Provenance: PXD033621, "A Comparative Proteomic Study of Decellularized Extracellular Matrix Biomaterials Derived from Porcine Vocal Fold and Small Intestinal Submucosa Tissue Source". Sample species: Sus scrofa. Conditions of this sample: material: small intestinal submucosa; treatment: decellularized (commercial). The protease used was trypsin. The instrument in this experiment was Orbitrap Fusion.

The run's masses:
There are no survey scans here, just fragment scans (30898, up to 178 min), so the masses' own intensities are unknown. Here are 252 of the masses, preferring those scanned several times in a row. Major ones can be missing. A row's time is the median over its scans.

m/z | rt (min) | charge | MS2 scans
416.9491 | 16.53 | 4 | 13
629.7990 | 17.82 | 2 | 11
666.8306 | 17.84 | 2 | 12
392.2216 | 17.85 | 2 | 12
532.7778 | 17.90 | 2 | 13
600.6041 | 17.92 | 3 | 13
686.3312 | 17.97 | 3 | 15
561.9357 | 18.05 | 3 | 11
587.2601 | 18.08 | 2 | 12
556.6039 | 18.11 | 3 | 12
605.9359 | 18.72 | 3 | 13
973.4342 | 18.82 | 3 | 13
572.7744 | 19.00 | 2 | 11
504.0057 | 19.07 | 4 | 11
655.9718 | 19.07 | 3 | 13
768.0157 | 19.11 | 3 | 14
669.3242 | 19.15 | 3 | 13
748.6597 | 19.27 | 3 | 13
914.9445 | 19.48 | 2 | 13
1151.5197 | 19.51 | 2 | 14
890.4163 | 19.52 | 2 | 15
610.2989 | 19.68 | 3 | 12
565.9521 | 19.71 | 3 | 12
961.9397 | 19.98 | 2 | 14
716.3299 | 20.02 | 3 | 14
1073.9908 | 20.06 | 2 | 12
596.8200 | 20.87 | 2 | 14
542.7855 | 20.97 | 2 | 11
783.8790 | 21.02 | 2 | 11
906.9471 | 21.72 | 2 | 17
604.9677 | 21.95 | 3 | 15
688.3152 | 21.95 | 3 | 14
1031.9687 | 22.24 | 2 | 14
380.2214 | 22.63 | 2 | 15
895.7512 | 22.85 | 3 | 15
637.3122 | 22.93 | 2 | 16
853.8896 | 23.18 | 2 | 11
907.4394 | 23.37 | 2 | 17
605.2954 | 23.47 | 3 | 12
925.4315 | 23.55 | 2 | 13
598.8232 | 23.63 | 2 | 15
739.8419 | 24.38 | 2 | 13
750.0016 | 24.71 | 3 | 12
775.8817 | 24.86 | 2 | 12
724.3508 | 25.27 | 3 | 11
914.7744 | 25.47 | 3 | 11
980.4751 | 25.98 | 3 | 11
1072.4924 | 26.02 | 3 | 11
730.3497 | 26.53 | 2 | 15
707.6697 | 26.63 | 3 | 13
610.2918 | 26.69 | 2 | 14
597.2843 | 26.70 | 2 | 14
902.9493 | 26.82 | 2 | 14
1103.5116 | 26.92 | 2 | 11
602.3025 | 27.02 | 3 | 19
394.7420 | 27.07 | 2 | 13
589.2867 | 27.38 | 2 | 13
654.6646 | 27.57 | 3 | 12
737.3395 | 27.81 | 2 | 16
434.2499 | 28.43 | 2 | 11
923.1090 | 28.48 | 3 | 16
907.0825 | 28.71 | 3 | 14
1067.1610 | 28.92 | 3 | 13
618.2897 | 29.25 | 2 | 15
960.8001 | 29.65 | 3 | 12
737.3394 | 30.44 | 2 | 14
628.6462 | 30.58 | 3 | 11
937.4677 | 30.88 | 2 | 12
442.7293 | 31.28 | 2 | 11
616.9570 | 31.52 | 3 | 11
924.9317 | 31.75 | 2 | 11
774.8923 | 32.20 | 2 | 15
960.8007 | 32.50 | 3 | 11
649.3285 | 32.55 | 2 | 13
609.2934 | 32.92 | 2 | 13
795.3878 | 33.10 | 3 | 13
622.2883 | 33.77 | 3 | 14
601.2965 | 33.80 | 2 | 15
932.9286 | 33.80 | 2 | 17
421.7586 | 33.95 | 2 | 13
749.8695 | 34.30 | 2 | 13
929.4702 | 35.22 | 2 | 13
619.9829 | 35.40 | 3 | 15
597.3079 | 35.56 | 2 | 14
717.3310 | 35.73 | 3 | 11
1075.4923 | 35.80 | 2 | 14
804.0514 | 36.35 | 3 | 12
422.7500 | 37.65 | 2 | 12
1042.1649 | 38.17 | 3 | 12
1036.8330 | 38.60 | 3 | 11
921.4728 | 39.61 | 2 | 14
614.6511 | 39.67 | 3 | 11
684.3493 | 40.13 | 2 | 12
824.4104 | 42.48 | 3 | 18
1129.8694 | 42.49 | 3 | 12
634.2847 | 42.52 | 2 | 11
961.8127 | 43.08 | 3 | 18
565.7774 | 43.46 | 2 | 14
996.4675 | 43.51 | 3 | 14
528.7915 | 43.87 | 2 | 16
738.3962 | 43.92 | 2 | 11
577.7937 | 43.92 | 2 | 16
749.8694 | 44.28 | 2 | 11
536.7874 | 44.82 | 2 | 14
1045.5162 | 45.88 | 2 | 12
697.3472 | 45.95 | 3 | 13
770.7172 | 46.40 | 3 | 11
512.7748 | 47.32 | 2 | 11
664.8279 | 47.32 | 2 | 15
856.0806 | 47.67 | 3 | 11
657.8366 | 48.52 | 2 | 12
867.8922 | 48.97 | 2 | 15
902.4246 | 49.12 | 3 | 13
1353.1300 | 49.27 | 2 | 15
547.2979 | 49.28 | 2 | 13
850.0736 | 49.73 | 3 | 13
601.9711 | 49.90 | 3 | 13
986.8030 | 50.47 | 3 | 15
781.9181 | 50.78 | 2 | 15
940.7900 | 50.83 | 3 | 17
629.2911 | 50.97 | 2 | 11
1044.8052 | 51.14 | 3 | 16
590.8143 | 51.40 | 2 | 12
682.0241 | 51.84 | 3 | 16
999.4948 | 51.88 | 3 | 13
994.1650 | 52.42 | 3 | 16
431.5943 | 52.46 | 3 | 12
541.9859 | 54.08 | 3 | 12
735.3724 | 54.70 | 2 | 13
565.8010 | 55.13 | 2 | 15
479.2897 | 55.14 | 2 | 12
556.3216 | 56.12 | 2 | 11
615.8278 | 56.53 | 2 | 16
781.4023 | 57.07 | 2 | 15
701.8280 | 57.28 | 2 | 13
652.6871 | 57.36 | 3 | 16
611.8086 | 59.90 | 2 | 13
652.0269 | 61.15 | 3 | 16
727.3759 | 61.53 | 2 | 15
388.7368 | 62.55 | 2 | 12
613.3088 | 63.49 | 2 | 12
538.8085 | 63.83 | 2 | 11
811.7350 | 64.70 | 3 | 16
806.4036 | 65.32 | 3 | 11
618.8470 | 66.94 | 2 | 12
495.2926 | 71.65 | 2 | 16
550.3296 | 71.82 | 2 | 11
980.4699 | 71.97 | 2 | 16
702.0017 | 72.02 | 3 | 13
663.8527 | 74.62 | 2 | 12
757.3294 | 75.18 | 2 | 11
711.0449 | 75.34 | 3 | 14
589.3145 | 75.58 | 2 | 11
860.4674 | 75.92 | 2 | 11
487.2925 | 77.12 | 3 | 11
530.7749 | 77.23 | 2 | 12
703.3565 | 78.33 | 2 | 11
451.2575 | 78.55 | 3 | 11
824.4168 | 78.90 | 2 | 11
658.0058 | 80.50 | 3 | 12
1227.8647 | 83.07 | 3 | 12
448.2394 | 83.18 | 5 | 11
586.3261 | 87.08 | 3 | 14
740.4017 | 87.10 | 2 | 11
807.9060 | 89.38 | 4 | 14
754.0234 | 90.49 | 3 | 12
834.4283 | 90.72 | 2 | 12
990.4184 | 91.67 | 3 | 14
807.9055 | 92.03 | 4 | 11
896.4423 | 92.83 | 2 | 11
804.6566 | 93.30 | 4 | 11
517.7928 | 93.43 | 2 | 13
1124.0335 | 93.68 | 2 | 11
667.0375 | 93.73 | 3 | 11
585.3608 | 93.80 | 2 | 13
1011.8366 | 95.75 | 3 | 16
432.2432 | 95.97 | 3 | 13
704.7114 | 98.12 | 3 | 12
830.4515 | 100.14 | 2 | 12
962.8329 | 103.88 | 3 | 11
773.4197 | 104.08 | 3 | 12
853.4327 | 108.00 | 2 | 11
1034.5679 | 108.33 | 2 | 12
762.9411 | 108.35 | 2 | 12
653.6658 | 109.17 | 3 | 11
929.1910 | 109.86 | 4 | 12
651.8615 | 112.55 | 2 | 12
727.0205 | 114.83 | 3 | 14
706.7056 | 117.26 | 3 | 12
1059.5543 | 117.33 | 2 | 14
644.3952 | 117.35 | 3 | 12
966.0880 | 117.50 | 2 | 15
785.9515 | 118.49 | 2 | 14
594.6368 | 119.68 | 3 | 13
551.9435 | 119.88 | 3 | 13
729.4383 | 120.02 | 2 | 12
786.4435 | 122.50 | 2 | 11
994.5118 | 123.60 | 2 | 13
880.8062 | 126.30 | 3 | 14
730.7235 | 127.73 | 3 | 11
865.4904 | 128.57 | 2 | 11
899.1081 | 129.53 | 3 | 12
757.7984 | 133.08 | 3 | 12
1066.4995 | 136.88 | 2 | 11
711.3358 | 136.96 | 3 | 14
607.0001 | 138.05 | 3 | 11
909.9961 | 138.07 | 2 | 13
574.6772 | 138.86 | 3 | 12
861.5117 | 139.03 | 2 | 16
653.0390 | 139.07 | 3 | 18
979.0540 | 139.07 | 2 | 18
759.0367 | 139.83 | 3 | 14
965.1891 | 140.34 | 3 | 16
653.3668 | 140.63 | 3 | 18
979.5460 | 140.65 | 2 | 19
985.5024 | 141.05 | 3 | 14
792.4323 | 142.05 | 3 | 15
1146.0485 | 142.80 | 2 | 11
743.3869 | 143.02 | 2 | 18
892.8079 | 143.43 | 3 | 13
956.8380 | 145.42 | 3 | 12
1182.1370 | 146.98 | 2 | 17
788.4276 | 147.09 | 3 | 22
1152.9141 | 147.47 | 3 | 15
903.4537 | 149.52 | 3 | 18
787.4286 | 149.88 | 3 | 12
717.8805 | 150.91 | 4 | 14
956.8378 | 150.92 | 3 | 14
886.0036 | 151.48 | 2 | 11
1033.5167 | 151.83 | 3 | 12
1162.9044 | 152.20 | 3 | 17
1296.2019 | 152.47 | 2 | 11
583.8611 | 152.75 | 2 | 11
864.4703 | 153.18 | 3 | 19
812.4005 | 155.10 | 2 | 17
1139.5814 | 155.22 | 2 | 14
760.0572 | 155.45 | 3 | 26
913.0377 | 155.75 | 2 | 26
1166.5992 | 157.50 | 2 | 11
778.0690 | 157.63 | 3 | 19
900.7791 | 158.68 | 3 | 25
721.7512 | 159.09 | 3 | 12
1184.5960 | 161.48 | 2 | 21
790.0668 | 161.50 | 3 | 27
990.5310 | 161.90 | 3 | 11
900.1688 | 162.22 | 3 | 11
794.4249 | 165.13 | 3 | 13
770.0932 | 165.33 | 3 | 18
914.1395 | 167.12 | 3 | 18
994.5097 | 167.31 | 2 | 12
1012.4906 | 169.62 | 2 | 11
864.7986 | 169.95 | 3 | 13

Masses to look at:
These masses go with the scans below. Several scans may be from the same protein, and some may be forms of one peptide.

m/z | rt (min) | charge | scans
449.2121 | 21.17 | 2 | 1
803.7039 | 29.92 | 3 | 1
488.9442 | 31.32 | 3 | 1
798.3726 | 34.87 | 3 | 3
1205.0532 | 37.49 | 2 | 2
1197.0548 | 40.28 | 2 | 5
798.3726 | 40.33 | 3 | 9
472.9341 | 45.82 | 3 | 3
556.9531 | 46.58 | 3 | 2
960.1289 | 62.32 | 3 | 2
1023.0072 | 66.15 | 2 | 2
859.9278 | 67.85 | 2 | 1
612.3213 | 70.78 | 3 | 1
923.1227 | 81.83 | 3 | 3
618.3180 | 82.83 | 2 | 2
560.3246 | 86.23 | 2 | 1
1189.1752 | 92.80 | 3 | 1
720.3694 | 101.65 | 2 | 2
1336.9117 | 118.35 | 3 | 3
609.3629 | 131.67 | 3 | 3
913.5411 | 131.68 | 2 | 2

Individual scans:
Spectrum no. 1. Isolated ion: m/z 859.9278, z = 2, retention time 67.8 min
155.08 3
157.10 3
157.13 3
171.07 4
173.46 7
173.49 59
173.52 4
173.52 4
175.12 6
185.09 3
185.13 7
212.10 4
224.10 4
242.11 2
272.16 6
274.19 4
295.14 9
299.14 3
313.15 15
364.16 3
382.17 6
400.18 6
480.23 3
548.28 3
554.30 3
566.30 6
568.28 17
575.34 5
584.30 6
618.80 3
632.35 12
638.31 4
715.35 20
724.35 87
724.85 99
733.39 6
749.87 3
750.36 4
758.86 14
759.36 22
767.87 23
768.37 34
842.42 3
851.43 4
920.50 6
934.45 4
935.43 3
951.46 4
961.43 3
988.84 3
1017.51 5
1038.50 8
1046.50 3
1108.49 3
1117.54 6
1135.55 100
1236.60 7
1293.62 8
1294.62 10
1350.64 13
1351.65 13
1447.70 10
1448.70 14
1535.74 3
Peak assignments:
ion	m/z
internal PG	155.08
internal SP-CO	157.10
a_2	157.13
y_1	175.12
internal SP	185.09
b_2	185.13
internal PGG	212.10
internal SPG-H2O	224.10
internal SPG	242.11
b_3	272.16
y_2	274.19
internal SPGG	299.14
internal ASPG	313.15
b_7-H2O	566.30
y_10^2	568.28
b_7	584.30
y_11^2	618.80
y_6	632.35
y_12-H2O^2	638.31
y_14-H2O^2	715.35
y_14^2	724.35
y_14^2 iso1	724.85
y_15-H2O^2	758.86
y_15-H2O^2 iso1	759.36
y_15^2	767.87
y_15^2 iso1	768.37
y_8-NH3	934.45
y_8	951.46
y_9	1038.50
y_10-H2O	1117.54
y_10	1135.55
y_11	1236.60
y_12	1293.62
y_12 iso1	1294.62
y_13	1350.64
y_13 iso1	1351.65
y_14	1447.70
y_14 iso1	1448.70
Sequence: LASPGGTPSW(+31.99)TGPGFVR
Match confidence: 0.90

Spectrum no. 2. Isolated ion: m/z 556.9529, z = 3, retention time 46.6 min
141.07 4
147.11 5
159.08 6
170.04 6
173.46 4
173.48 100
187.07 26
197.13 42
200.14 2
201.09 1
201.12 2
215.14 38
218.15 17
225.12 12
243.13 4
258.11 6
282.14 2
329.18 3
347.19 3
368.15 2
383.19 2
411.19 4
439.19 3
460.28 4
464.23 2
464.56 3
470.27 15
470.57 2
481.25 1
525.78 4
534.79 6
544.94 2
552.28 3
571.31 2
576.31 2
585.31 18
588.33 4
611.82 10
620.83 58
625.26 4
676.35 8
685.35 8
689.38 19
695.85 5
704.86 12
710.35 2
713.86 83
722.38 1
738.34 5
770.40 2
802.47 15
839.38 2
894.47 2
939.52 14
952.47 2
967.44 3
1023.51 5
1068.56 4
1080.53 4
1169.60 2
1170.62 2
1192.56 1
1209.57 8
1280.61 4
Peak assignments:
ion	m/z
y_1	147.11
internal GE-CO	159.08
internal GE	187.07
y_2-H2O	200.14
internal EA	201.09
y_2-NH3	201.12
a_2	215.14
y_2	218.15
b_2-H2O	225.12
b_2	243.13
internal GEA	258.11
b_3-H2O	282.14
y_3-H2O	329.18
y_3	347.19
internal TEH	368.15
b_4-H2O	411.19
internal ATEH	439.19
y_4	460.28
y_8^2	470.27
y_9-H2O^2	525.78
y_9^2	534.79
y_5-NH3	571.31
y_10-H2O^2	576.31
y_10^2	585.31
y_5	588.33
y_11-H2O^2	611.82
y_11^2	620.83
y_12-H2O^2	676.35
y_12^2	685.35
y_6	689.38
y_13-H2O^2	704.86
y_13^2	713.86
y_14^2	770.40
y_7	802.47
y_8	939.52
y_9	1068.56
b_11	1209.57
Sequence: EIGEATEHLTQLEAK
Match confidence: 0.99

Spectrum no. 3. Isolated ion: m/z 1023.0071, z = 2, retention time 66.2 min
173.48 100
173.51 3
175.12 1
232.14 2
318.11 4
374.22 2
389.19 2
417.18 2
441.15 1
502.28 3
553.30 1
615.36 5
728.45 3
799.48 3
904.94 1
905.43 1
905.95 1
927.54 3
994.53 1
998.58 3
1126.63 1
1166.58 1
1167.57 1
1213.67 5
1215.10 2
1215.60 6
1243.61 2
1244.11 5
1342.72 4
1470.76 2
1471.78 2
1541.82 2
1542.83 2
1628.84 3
Peak assignments:
ion	m/z
y_1	175.12
b_3	318.11
y_3	374.22
a_4	389.19
b_4	417.18
y_4	502.28
y_5	615.36
y_6	728.45
y_7	799.48
y_8	927.54
y_9	998.58
y_10	1126.63
y_11	1213.67
y_12	1342.72
y_13	1470.76
y_14	1541.82
y_14 iso1	1542.83
y_15	1628.84
Sequence: GP(+15.99)M(+15.99)VSAQESQAQAILQQAR
Match confidence: 0.75
Lower-ranked matches: something else - 0.25

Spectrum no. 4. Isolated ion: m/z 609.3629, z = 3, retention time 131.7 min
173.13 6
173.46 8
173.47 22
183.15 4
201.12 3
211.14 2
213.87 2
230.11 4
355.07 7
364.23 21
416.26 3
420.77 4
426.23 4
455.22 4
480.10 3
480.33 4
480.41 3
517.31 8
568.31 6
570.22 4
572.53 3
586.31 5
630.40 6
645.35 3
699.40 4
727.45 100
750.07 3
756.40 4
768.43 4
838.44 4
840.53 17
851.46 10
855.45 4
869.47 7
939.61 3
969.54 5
Peak assignments:
ion	m/z
a_2	173.13
internal LP-CO	183.15
b_2	201.12
internal LP	211.14
internal TQ	230.11
y_6^2	364.23
y_3	416.26
y_7^2	420.77
y_4	517.31
b_6-H2O	568.31
b_6	586.31
y_5	630.40
b_7	699.40
y_6	727.45
b_8-H2O	768.43
y_7	840.53
b_9-H2O	869.47
y_8	939.61
b_10-NH3	969.54
Sequence: LSLSNAISTVLPLTQLR
Match confidence: 0.99

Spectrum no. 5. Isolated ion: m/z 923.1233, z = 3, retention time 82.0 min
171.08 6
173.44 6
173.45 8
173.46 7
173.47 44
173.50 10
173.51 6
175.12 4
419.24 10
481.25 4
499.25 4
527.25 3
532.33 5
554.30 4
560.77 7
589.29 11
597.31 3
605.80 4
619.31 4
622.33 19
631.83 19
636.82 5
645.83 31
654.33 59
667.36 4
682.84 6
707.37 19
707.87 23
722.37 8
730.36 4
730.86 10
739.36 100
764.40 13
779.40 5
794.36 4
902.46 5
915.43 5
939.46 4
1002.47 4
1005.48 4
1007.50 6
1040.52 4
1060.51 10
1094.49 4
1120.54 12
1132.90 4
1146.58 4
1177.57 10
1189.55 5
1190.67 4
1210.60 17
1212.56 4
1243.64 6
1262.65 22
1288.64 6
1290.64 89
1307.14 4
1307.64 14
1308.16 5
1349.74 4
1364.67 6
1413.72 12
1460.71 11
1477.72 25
Peak assignments: none made
Sequence: unassigned

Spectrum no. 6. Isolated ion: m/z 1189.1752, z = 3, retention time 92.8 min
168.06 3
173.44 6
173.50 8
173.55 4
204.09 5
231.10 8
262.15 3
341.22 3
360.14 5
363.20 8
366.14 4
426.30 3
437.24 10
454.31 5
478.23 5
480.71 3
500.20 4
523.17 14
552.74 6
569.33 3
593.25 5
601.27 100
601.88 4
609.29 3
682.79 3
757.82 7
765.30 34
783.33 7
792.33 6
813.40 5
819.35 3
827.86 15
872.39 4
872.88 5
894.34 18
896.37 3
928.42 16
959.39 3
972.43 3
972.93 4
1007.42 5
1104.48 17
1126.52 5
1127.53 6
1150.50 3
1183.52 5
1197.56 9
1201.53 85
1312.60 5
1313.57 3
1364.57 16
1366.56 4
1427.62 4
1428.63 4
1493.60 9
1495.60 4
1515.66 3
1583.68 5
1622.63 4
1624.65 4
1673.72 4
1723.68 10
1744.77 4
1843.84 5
Peak assignments:
ion	m/z
internal TE	231.10
y_2	262.15
b_4	341.22
internal TEE	360.14
y_3	363.20
internal PPLE	437.24
b_5	454.31
y_4	478.23
internal PTADD	500.20
internal TEEM(+31.99)	523.17
y_10^2	552.74
b_6	569.33
y_5	593.25
y_11^2	601.27
y_12^2	682.79
y_7	765.30
b_8	813.40
y_8	894.34
b_9	928.42
y_9	1007.42
y_10	1104.48
b_11	1126.52
b_11 iso1	1127.53
b_12	1197.56
y_11	1201.53
b_13	1312.60
y_12	1364.57
b_14	1427.62
b_14 iso1	1428.63
y_13	1493.60
b_16-H2O	1583.68
y_14	1622.63
y_15	1723.68
Sequence: LGLGIDEDDPTADDSSAAVTEEM(+31.99)PPLEGDDDTSR
Match confidence: 0.90

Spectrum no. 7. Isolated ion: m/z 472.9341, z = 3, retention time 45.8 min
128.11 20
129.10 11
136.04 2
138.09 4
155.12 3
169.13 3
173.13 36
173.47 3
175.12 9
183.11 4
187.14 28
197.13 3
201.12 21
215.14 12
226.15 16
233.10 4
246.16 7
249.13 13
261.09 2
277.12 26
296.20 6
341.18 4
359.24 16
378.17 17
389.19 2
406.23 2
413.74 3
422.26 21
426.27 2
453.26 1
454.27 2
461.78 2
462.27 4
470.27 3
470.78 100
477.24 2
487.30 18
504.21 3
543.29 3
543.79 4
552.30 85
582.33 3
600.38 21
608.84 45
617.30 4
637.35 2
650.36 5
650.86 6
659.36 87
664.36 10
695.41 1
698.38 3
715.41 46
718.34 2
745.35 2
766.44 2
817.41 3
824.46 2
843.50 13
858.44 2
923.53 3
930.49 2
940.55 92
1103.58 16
Peak assignments:
ion	m/z
a_2	173.13
y_1	175.12
b_2-H2O	183.11
internal TI-CO	187.14
internal TI-H2O	197.13
b_2	201.12
internal TI	215.14
internal PK	226.15
internal M(+31.99)P-CO	233.10
y_2	246.16
internal IM(+31.99)-CO	249.13
internal M(+31.99)P	261.09
internal IM(+31.99)	277.12
b_3-H2O	296.20
internal PKD	341.18
y_3	359.24
internal TIM(+31.99)	378.17
internal M(+31.99)PK	389.19
y_10^3	406.23
y_7-NH3^2	413.74
y_7^2	422.26
internal IQLA	426.27
internal PKDI	454.27
y_8-H2O^2	461.78
y_8-NH3^2	462.27
y_4-NH3	470.27
y_8^2	470.78
b_4	477.24
y_4	487.30
internal M(+31.99)PKD	504.21
y_9-H2O^2	543.29
y_9-NH3^2	543.79
y_9^2	552.30
internal PKDIQ	582.33
y_5	600.38
y_10^2	608.84
y_11-H2O^2	650.36
y_11-NH3^2	650.86
y_11^2	659.36
internal PKDIQL	695.41
y_6-NH3	698.38
y_6	715.41
b_7	817.41
y_7	843.50
y_8-NH3	923.53
b_8	930.49
y_8	940.55
y_9	1103.58
Sequence: VTIM(+31.99)PKDIQLAR
Match confidence: 0.60
Lower-ranked matches: VTIM(+31.99)PKDLQLAR - 0.30

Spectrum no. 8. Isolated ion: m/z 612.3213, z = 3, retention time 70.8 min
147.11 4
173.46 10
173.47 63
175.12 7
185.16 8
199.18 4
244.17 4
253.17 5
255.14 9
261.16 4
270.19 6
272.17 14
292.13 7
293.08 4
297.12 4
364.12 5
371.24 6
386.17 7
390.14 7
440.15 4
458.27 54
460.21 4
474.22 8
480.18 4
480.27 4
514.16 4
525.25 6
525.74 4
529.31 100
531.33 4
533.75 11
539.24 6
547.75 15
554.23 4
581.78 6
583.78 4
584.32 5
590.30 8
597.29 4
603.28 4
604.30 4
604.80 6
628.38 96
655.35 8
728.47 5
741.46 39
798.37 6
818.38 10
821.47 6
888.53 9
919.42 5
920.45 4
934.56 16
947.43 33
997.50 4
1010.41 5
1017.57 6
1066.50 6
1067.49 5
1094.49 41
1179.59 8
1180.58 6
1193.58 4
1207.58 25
Peak assignments:
ion	m/z
y_1	175.12
b_2-NH3	253.17
y_2-NH3	255.14
internal FL	261.16
b_2	270.19
y_2	272.17
internal M(+31.99)E	293.08
internal AM(+31.99)E	364.12
y_3	371.24
internal EGQA	386.17
internal M(+31.99)EF	440.15
y_4	458.27
b_8^2	474.22
y_5	529.31
b_9-NH3^2	539.24
b_9^2	547.75
b_5	584.32
b_10^2	604.30
y_6	628.38
b_6	655.35
y_7	741.46
b_7	818.38
y_8	888.53
b_8	947.43
y_9	1017.57
a_9	1066.50
b_9	1094.49
a_10	1179.59
b_10	1207.58
Sequence: LREGQAM(+31.99)EFLVASVPR
Match confidence: 0.90

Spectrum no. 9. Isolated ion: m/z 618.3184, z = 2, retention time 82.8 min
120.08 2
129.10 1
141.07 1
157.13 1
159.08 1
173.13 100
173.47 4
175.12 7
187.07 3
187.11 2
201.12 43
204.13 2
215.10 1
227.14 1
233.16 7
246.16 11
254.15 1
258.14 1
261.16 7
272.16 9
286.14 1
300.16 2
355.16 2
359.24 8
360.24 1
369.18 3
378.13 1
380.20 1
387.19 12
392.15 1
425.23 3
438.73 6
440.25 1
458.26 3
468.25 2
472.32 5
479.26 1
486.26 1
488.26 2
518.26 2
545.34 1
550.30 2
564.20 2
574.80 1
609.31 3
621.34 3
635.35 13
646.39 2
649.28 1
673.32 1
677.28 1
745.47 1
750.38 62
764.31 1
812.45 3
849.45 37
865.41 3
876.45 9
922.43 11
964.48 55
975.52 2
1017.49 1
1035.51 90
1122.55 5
Peak assignments:
ion	m/z
internal AD-CO	159.08
a_2	173.13
y_1	175.12
internal AD	187.07
internal DV-CO	187.11
b_2	201.12
internal DV	215.10
y_2	246.16
b_3-H2O	254.15
b_3	272.16
internal ADV	286.14
internal LAD	300.16
y_3	359.24
b_4-H2O	369.18
internal VDM(+31.99)	378.13
b_4	387.19
internal DM(+31.99)I	392.15
y_7^2	425.23
a_5	458.26
b_5-H2O	468.25
y_4	472.32
b_5	486.26
y_9^2	518.26
y_10^2	574.80
precursor-H2O^2	609.31
y_5	635.35
y_6	750.38
y_7	849.45
y_8	964.48
y_9	1035.51
Sequence: SLADVDM(+31.99)ILAR
Match confidence: 0.90

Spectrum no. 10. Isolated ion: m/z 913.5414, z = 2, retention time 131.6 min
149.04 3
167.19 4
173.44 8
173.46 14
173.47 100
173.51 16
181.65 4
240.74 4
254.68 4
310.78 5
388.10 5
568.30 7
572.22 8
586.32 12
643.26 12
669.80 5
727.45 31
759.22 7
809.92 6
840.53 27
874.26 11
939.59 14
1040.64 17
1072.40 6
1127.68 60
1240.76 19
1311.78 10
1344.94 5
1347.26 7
The same neutral mass as scan 4, at another charge and at about the same time. The peaks in common include that scan's b_6, y_6, y_7 and y_8.
Peak assignments:
ion	m/z
b_6-H2O	568.30
b_6	586.32
y_6	727.45
y_7	840.53
y_8	939.59
y_9	1040.64
y_10	1127.68
y_11	1240.76
y_12	1311.78
Sequence: LSLSNAISTVLPLTQLR
Match confidence: 0.90

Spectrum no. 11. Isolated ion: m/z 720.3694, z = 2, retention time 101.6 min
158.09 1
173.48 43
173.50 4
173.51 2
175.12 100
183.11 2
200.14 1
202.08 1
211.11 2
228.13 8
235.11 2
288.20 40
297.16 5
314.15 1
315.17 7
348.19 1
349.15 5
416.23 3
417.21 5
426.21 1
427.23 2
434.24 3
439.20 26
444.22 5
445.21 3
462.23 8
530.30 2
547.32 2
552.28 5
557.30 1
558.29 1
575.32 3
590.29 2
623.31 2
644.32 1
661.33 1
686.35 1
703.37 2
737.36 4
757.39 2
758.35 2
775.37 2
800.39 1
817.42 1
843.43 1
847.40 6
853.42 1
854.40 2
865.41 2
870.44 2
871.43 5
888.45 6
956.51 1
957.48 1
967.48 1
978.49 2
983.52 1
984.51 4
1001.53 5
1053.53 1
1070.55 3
Peak assignments:
ion	m/z
y_1-NH3	158.09
y_1	175.12
a_2	200.14
internal NS	202.08
b_2-NH3	211.11
b_2	228.13
internal SF	235.11
y_2	288.20
b_3-H2O	297.16
internal QNA	314.15
b_3	315.17
internal SFI	348.19
internal NSF	349.15
internal IQNA	427.23
a_4	434.24
y_3	439.20
b_4-H2O	444.22
b_4-NH3	445.21
b_4	462.23
a_5	547.32
y_4	552.28
b_5-H2O	557.30
b_5-NH3	558.29
b_5	575.32
y_5	623.31
b_6-NH3	686.35
b_6	703.37
y_6	737.36
b_7-NH3	800.39
b_7	817.42
y_7	865.41
b_8-H2O	870.44
b_8-NH3	871.43
b_8	888.45
y_8	978.49
b_9-H2O	983.52
b_9-NH3	984.51
b_9	1001.53
Sequence: INSFIQNAIC(+47.98)LR
Match confidence: 0.90

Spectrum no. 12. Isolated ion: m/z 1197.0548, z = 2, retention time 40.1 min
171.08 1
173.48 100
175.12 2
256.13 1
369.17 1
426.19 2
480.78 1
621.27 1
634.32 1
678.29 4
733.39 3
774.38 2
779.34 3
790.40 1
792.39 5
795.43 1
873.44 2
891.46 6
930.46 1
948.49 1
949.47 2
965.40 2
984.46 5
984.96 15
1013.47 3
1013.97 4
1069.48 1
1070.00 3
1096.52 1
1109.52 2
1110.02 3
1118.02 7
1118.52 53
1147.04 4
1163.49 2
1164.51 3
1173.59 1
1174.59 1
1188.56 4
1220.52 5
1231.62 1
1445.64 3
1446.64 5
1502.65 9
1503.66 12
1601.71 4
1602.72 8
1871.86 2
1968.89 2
Peak assignments:
ion	m/z
y_1	175.12
b_3	256.13
b_4	369.17
b_5	426.19
y_5	621.27
y_6	678.29
b_9-H2O	774.38
y_7	779.34
b_9	792.39
b_10-H2O	873.44
b_10	891.46
b_11-H2O	930.46
b_11	948.49
y_9	965.40
y_20^2	984.46
y_22^2	1069.48
y_23-NH3^2	1109.52
y_23-NH3^2 iso1	1110.02
y_23^2	1118.02
y_11	1163.49
b_13	1173.59
b_13 iso1	1174.59
precursor-NH3^2	1188.56
y_12	1220.52
y_14	1445.64
y_14 iso1	1446.64
y_15	1502.65
y_15 iso1	1503.66
y_16	1601.71
Sequence: TGPP(+15.99)GPP(+15.99)GVVGPQGPTGETGP(+15.99)M(+15.99)GER
Match confidence: 0.70
Lower-ranked matches: something else - 0.30

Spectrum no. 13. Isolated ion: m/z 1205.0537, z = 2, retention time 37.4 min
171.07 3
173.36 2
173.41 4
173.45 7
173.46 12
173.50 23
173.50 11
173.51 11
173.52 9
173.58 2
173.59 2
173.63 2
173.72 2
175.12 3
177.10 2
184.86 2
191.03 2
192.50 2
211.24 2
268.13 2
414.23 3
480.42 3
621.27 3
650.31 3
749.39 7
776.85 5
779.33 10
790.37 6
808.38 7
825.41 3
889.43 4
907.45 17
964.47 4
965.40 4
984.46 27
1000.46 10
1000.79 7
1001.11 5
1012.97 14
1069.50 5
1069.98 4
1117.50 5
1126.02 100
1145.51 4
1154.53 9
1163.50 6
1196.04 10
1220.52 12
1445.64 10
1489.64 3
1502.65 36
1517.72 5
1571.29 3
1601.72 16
Peak assignments:
ion	m/z
internal GP(+15.99)	171.07
y_1	175.12
internal P(+15.99)GP	268.13
y_5	621.27
y_7	779.33
b_9-H2O	790.37
b_9	808.38
b_10-H2O	889.43
b_10	907.45
b_11	964.47
y_9	965.40
y_20^2	984.46
y_21^2	1012.97
y_22^2	1069.50
y_23-NH3^2	1117.50
y_23^2	1126.02
y_24-H2O^2	1145.51
y_24^2	1154.53
y_11	1163.50
precursor-H2O^2	1196.04
y_12	1220.52
y_14	1445.64
y_15	1502.65
y_16	1601.72
Sequence: TGP(+15.99)P(+15.99)GPP(+15.99)GVVGPQGPTGETGP(+15.99)M(+15.99)GER
Match confidence: 0.70
Lower-ranked matches: something else - 0.30

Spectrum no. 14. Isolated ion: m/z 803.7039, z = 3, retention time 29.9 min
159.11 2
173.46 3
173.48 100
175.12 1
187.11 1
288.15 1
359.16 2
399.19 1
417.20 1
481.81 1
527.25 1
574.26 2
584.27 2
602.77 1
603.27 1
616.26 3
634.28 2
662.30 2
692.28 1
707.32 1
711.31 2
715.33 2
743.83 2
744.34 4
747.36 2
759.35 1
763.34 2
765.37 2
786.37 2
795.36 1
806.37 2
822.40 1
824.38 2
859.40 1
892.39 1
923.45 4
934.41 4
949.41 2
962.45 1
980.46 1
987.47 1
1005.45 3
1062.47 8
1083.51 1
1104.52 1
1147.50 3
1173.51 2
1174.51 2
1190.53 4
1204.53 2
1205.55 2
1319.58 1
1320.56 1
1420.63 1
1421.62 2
Peak assignments:
ion	m/z
y_1	175.12
y_11^2	574.26
y_12^2	602.77
y_12^2 iso1	603.27
y_6	662.30
y_14^2	715.33
y_15^2	743.83
y_15^2 iso1	744.34
y_7	763.34
b_9-H2O	806.37
b_9	824.38
y_8	892.39
b_10	923.45
y_9	949.41
b_11-H2O	962.45
b_11	980.46
y_11-CH4SO	1083.51
y_11	1147.50
y_12	1204.53
Sequence: TGP(+15.99)P(+15.99)GP(+15.99)P(+15.99)GVVGPQGPTGETGPM(+15.99)GER
Match confidence: 0.25
Lower-ranked matches: TGP(+15.99)P(+15.99)GP(+15.99)P(+15.99)GVVGPQGPTGETGP(+15.99)MGER - 0.10; something else - 0.65

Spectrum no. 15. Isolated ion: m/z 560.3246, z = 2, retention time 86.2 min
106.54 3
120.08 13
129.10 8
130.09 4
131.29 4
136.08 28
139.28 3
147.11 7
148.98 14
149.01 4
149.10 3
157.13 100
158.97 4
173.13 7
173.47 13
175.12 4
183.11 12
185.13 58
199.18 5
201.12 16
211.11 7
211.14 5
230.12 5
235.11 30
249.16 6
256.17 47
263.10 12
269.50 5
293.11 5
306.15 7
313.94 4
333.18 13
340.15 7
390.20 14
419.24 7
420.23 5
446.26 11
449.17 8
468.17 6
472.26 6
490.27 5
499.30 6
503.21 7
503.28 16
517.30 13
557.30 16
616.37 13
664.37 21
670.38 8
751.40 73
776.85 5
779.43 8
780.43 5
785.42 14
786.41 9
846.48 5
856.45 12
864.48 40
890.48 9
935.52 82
Peak assignments:
ion	m/z
immonium F	120.08
y_1-H2O	129.10
y_1-NH3	130.09
y_1	147.11
a_2	157.13
internal LS-CO	173.13
internal LS-H2O	183.11
b_2	185.13
internal LS	201.12
internal SF	235.11
b_3	256.17
internal SFA	306.15
y_3	333.18
y_4	446.26
y_5	517.30
y_6	664.37
y_7	751.40
y_8	864.48
y_9	935.52
Sequence: ALALSFALADK
Match confidence: 0.99

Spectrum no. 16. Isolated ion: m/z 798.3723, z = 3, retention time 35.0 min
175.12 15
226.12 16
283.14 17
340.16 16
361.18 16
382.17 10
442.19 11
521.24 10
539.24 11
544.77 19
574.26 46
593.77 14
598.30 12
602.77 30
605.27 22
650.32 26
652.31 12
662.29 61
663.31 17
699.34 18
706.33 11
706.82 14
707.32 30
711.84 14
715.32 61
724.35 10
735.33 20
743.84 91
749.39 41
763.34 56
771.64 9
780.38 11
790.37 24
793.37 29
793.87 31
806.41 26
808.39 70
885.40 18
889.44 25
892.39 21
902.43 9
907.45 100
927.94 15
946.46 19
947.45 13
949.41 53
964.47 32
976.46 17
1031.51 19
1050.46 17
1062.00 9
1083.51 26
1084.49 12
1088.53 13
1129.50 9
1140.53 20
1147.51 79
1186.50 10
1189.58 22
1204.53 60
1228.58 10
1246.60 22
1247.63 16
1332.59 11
Peak assignments:
ion	m/z
y_1	175.12
internal PQ	226.12
internal GPQ	283.14
internal GPQG	340.16
y_3	361.18
y_7^2	382.17
b_5	442.19
b_6-H2O	521.24
b_6	539.24
y_11^2	574.26
y_12-H2O^2	593.77
y_6-CH4SO	598.30
y_12^2	602.77
y_5	605.27
y_6	662.29
y_7-CH4SO	699.34
y_14-H2O^2	706.33
y_14-NH3^2	706.82
y_15-CH4SO^2	711.84
y_14^2	715.32
y_15-NH3^2	735.33
y_15^2	743.84
y_7	763.34
b_9-H2O	790.37
y_16^2	793.37
y_16^2 iso1	793.87
b_9	808.39
y_9-CH4SO	885.40
b_10-H2O	889.44
y_8	892.39
b_10	907.45
y_19^2	927.94
b_11-H2O	946.46
y_9	949.41
b_11	964.47
y_20^2	976.46
y_10	1050.46
y_11-CH4SO	1083.51
y_11-H2O	1129.50
y_12-CH4SO	1140.53
y_11	1147.51
b_13	1189.58
y_12	1204.53
b_14-H2O	1228.58
b_14	1246.60
y_13	1332.59
Sequence: TGP(+15.99)P(+15.99)GPP(+15.99)GVVGPQGPTGETGPM(+15.99)GER
Match confidence: 0.45
Lower-ranked matches: TGP(+15.99)P(+15.99)GPP(+15.99)GVVGPQGPTGETGP(+15.99)MGER - 0.30; something else - 0.25

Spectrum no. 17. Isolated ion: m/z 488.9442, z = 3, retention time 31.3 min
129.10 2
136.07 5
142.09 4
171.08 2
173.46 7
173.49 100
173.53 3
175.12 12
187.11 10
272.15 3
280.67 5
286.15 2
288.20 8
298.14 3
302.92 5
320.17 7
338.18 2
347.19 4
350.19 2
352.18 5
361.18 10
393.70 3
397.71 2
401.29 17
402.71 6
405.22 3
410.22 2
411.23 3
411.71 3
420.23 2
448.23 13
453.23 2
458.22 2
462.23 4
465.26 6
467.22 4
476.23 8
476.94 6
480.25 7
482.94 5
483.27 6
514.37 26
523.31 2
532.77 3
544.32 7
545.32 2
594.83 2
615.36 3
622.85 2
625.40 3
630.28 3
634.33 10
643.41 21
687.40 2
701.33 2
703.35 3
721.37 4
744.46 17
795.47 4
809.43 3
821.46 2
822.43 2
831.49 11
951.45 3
Peak assignments:
ion	m/z
immonium Y	136.07
y_1	175.12
y_2	288.20
b_2	320.17
b_5-H2O^2	352.18
b_5^2	361.18
y_3	401.29
b_6-H2O^2	402.71
b_6^2	411.71
a_3	420.23
b_3	448.23
b_7-H2O^2	467.22
b_7^2	476.23
precursor-H2O^3	482.94
precursor-H2O^3 iso1	483.27
y_4	514.37
b_8^2	532.77
y_5-H2O	625.40
b_4	634.33
y_5	643.41
b_5-H2O	703.35
b_5	721.37
y_6	744.46
y_7	831.49
b_7	951.45
Sequence: RYQK(+58.01)STELLIR
Match confidence: 0.75
Lower-ranked matches: something else - 0.25

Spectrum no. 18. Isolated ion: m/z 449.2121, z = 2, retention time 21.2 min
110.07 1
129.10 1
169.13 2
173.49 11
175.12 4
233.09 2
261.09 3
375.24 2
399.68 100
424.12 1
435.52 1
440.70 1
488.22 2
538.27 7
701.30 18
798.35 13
Peak assignments: none made
Sequence: no reliable match

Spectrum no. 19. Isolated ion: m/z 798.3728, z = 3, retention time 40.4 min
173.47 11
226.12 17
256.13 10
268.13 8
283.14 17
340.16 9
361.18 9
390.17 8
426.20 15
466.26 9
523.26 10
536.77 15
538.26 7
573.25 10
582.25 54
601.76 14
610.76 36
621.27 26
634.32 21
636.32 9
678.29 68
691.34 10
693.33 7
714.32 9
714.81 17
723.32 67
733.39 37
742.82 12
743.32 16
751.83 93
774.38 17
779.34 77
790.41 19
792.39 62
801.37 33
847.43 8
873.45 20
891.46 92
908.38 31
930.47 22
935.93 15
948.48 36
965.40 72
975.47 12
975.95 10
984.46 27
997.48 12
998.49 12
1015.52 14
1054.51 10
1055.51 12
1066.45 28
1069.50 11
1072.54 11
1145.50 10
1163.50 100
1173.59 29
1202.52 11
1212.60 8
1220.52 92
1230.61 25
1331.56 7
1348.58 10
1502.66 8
Peak assignments:
ion	m/z
internal PQ	226.12
b_3	256.13
internal GPP(+15.99)	268.13
internal GPQ	283.14
internal GPQG	340.16
y_3	361.18
y_7^2	390.17
b_5	426.20
internal PP(+15.99)GVV	466.26
b_6	523.26
internal PQGPTG	538.26
y_11-H2O^2	573.25
y_11^2	582.25
y_12-H2O^2	601.76
y_12^2	610.76
y_5	621.27
y_6	678.29
b_8	693.33
y_14-H2O^2	714.32
y_14-NH3^2	714.81
y_14^2	723.32
y_15-H2O^2	742.82
y_15-NH3^2	743.32
y_15^2	751.83
b_9-H2O	774.38
y_7	779.34
b_9	792.39
y_16^2	801.37
b_10-H2O	873.45
b_10	891.46
y_8	908.38
b_11-H2O	930.47
y_19^2	935.93
b_11	948.48
y_9	965.40
y_20-NH3^2	975.95
y_20^2	984.46
y_10	1066.45
y_22^2	1069.50
y_11-H2O	1145.50
y_11	1163.50
b_13	1173.59
y_12-H2O	1202.52
b_14-H2O	1212.60
y_12	1220.52
b_14	1230.61
y_13-NH3	1331.56
y_13	1348.58
y_15	1502.66
Sequence: TGPP(+15.99)GPP(+15.99)GVVGPQGPTGETGP(+15.99)M(+15.99)GER
Match confidence: 0.70
Lower-ranked matches: something else - 0.30

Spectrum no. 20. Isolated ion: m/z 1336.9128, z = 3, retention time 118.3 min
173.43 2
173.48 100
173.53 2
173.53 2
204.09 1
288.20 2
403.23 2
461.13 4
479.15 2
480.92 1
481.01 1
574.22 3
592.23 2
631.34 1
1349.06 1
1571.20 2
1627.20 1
Peak assignments: none made
Sequence: not identified

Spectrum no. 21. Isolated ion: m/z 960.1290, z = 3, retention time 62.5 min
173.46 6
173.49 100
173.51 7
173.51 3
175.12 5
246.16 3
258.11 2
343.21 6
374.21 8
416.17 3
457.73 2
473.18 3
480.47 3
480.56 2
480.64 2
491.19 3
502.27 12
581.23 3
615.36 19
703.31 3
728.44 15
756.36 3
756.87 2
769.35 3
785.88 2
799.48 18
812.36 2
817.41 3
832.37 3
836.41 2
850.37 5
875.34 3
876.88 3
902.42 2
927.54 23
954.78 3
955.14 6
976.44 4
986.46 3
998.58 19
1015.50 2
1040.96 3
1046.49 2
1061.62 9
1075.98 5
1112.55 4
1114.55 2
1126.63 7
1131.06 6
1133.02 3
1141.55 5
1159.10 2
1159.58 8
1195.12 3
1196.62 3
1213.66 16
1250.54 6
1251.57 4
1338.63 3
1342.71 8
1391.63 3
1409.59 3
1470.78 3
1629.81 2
Peak assignments: none made
Sequence: none found

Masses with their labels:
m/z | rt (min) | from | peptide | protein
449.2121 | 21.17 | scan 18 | unknown | -
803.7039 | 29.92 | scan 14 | TGP(+15.99)P(+15.99)GP(+15.99)P(+15.99)GVVGPQGPTGETGPM(+15.99)GER (only a guess) | Fibrillar collagen NC1 domain-containing protein (A0A8D1RWC2), if the peptide is right
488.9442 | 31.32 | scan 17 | RYQK(+58.01)STELLIR (uncertain) | H3-3A, if the peptide is right
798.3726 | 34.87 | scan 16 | TGP(+15.99)P(+15.99)GPP(+15.99)GVVGPQGPTGETGPM(+15.99)GER (only a guess) | Fibrillar collagen NC1 domain-containing protein (A0A8D1RWC2), if the peptide is right
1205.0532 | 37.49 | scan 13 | TGP(+15.99)P(+15.99)GPP(+15.99)GVVGPQGPTGETGP(+15.99)M(+15.99)GER (uncertain) | Fibrillar collagen NC1 domain-containing protein (A0A8D1RWC2), if the peptide is right
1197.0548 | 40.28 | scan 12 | TGPP(+15.99)GPP(+15.99)GVVGPQGPTGETGP(+15.99)M(+15.99)GER (uncertain) | Fibrillar collagen NC1 domain-containing protein (A0A8D1RWC2), if the peptide is right
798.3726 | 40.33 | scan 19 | TGPP(+15.99)GPP(+15.99)GVVGPQGPTGETGP(+15.99)M(+15.99)GER (uncertain) | Fibrillar collagen NC1 domain-containing protein (A0A8D1RWC2), if the peptide is right
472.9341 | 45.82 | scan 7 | VTIM(+31.99)PKDIQLAR (I or L uncertain) | H3-3A
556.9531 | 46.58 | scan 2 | EIGEATEHLTQLEAK | LAMB2
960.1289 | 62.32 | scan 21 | unknown | -
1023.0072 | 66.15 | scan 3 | GP(+15.99)M(+15.99)VSAQESQAQAILQQAR (uncertain) | Fibrillar collagen NC1 domain-containing protein (A0A8D1RWC2), if the peptide is right
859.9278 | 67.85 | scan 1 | LASPGGTPSW(+31.99)TGPGFVR | LAMB2
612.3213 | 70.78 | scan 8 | LREGQAM(+31.99)EFLVASVPR | LAMB2
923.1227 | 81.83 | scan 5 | unknown | -
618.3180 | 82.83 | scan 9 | SLADVDM(+31.99)ILAR | LAMB2
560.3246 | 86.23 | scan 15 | ALALSFALADK | PGM2
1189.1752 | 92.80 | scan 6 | LGLGIDEDDPTADDSSAAVTEEM(+31.99)PPLEGDDDTSR | HSP90AA1
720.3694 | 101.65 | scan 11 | INSFIQNAIC(+47.98)LR | C-type lectin domain-containing protein (I3LEF9)
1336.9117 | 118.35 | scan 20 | unknown | -
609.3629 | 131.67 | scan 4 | LSLSNAISTVLPLTQLR | Cytoplasmic dynein 1 heavy chain 1 (A0A480ITF4)
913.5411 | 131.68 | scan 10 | LSLSNAISTVLPLTQLR | Cytoplasmic dynein 1 heavy chain 1 (A0A480ITF4)

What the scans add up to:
- Scans 1, 2, 8 and 9: 4 peptides of Laminin subunit beta-2 (LAMB2, A0A8D0Q8X1). These scans cover residues 668-700, 1356-1370 and 1653-1663 of its 1886 residues.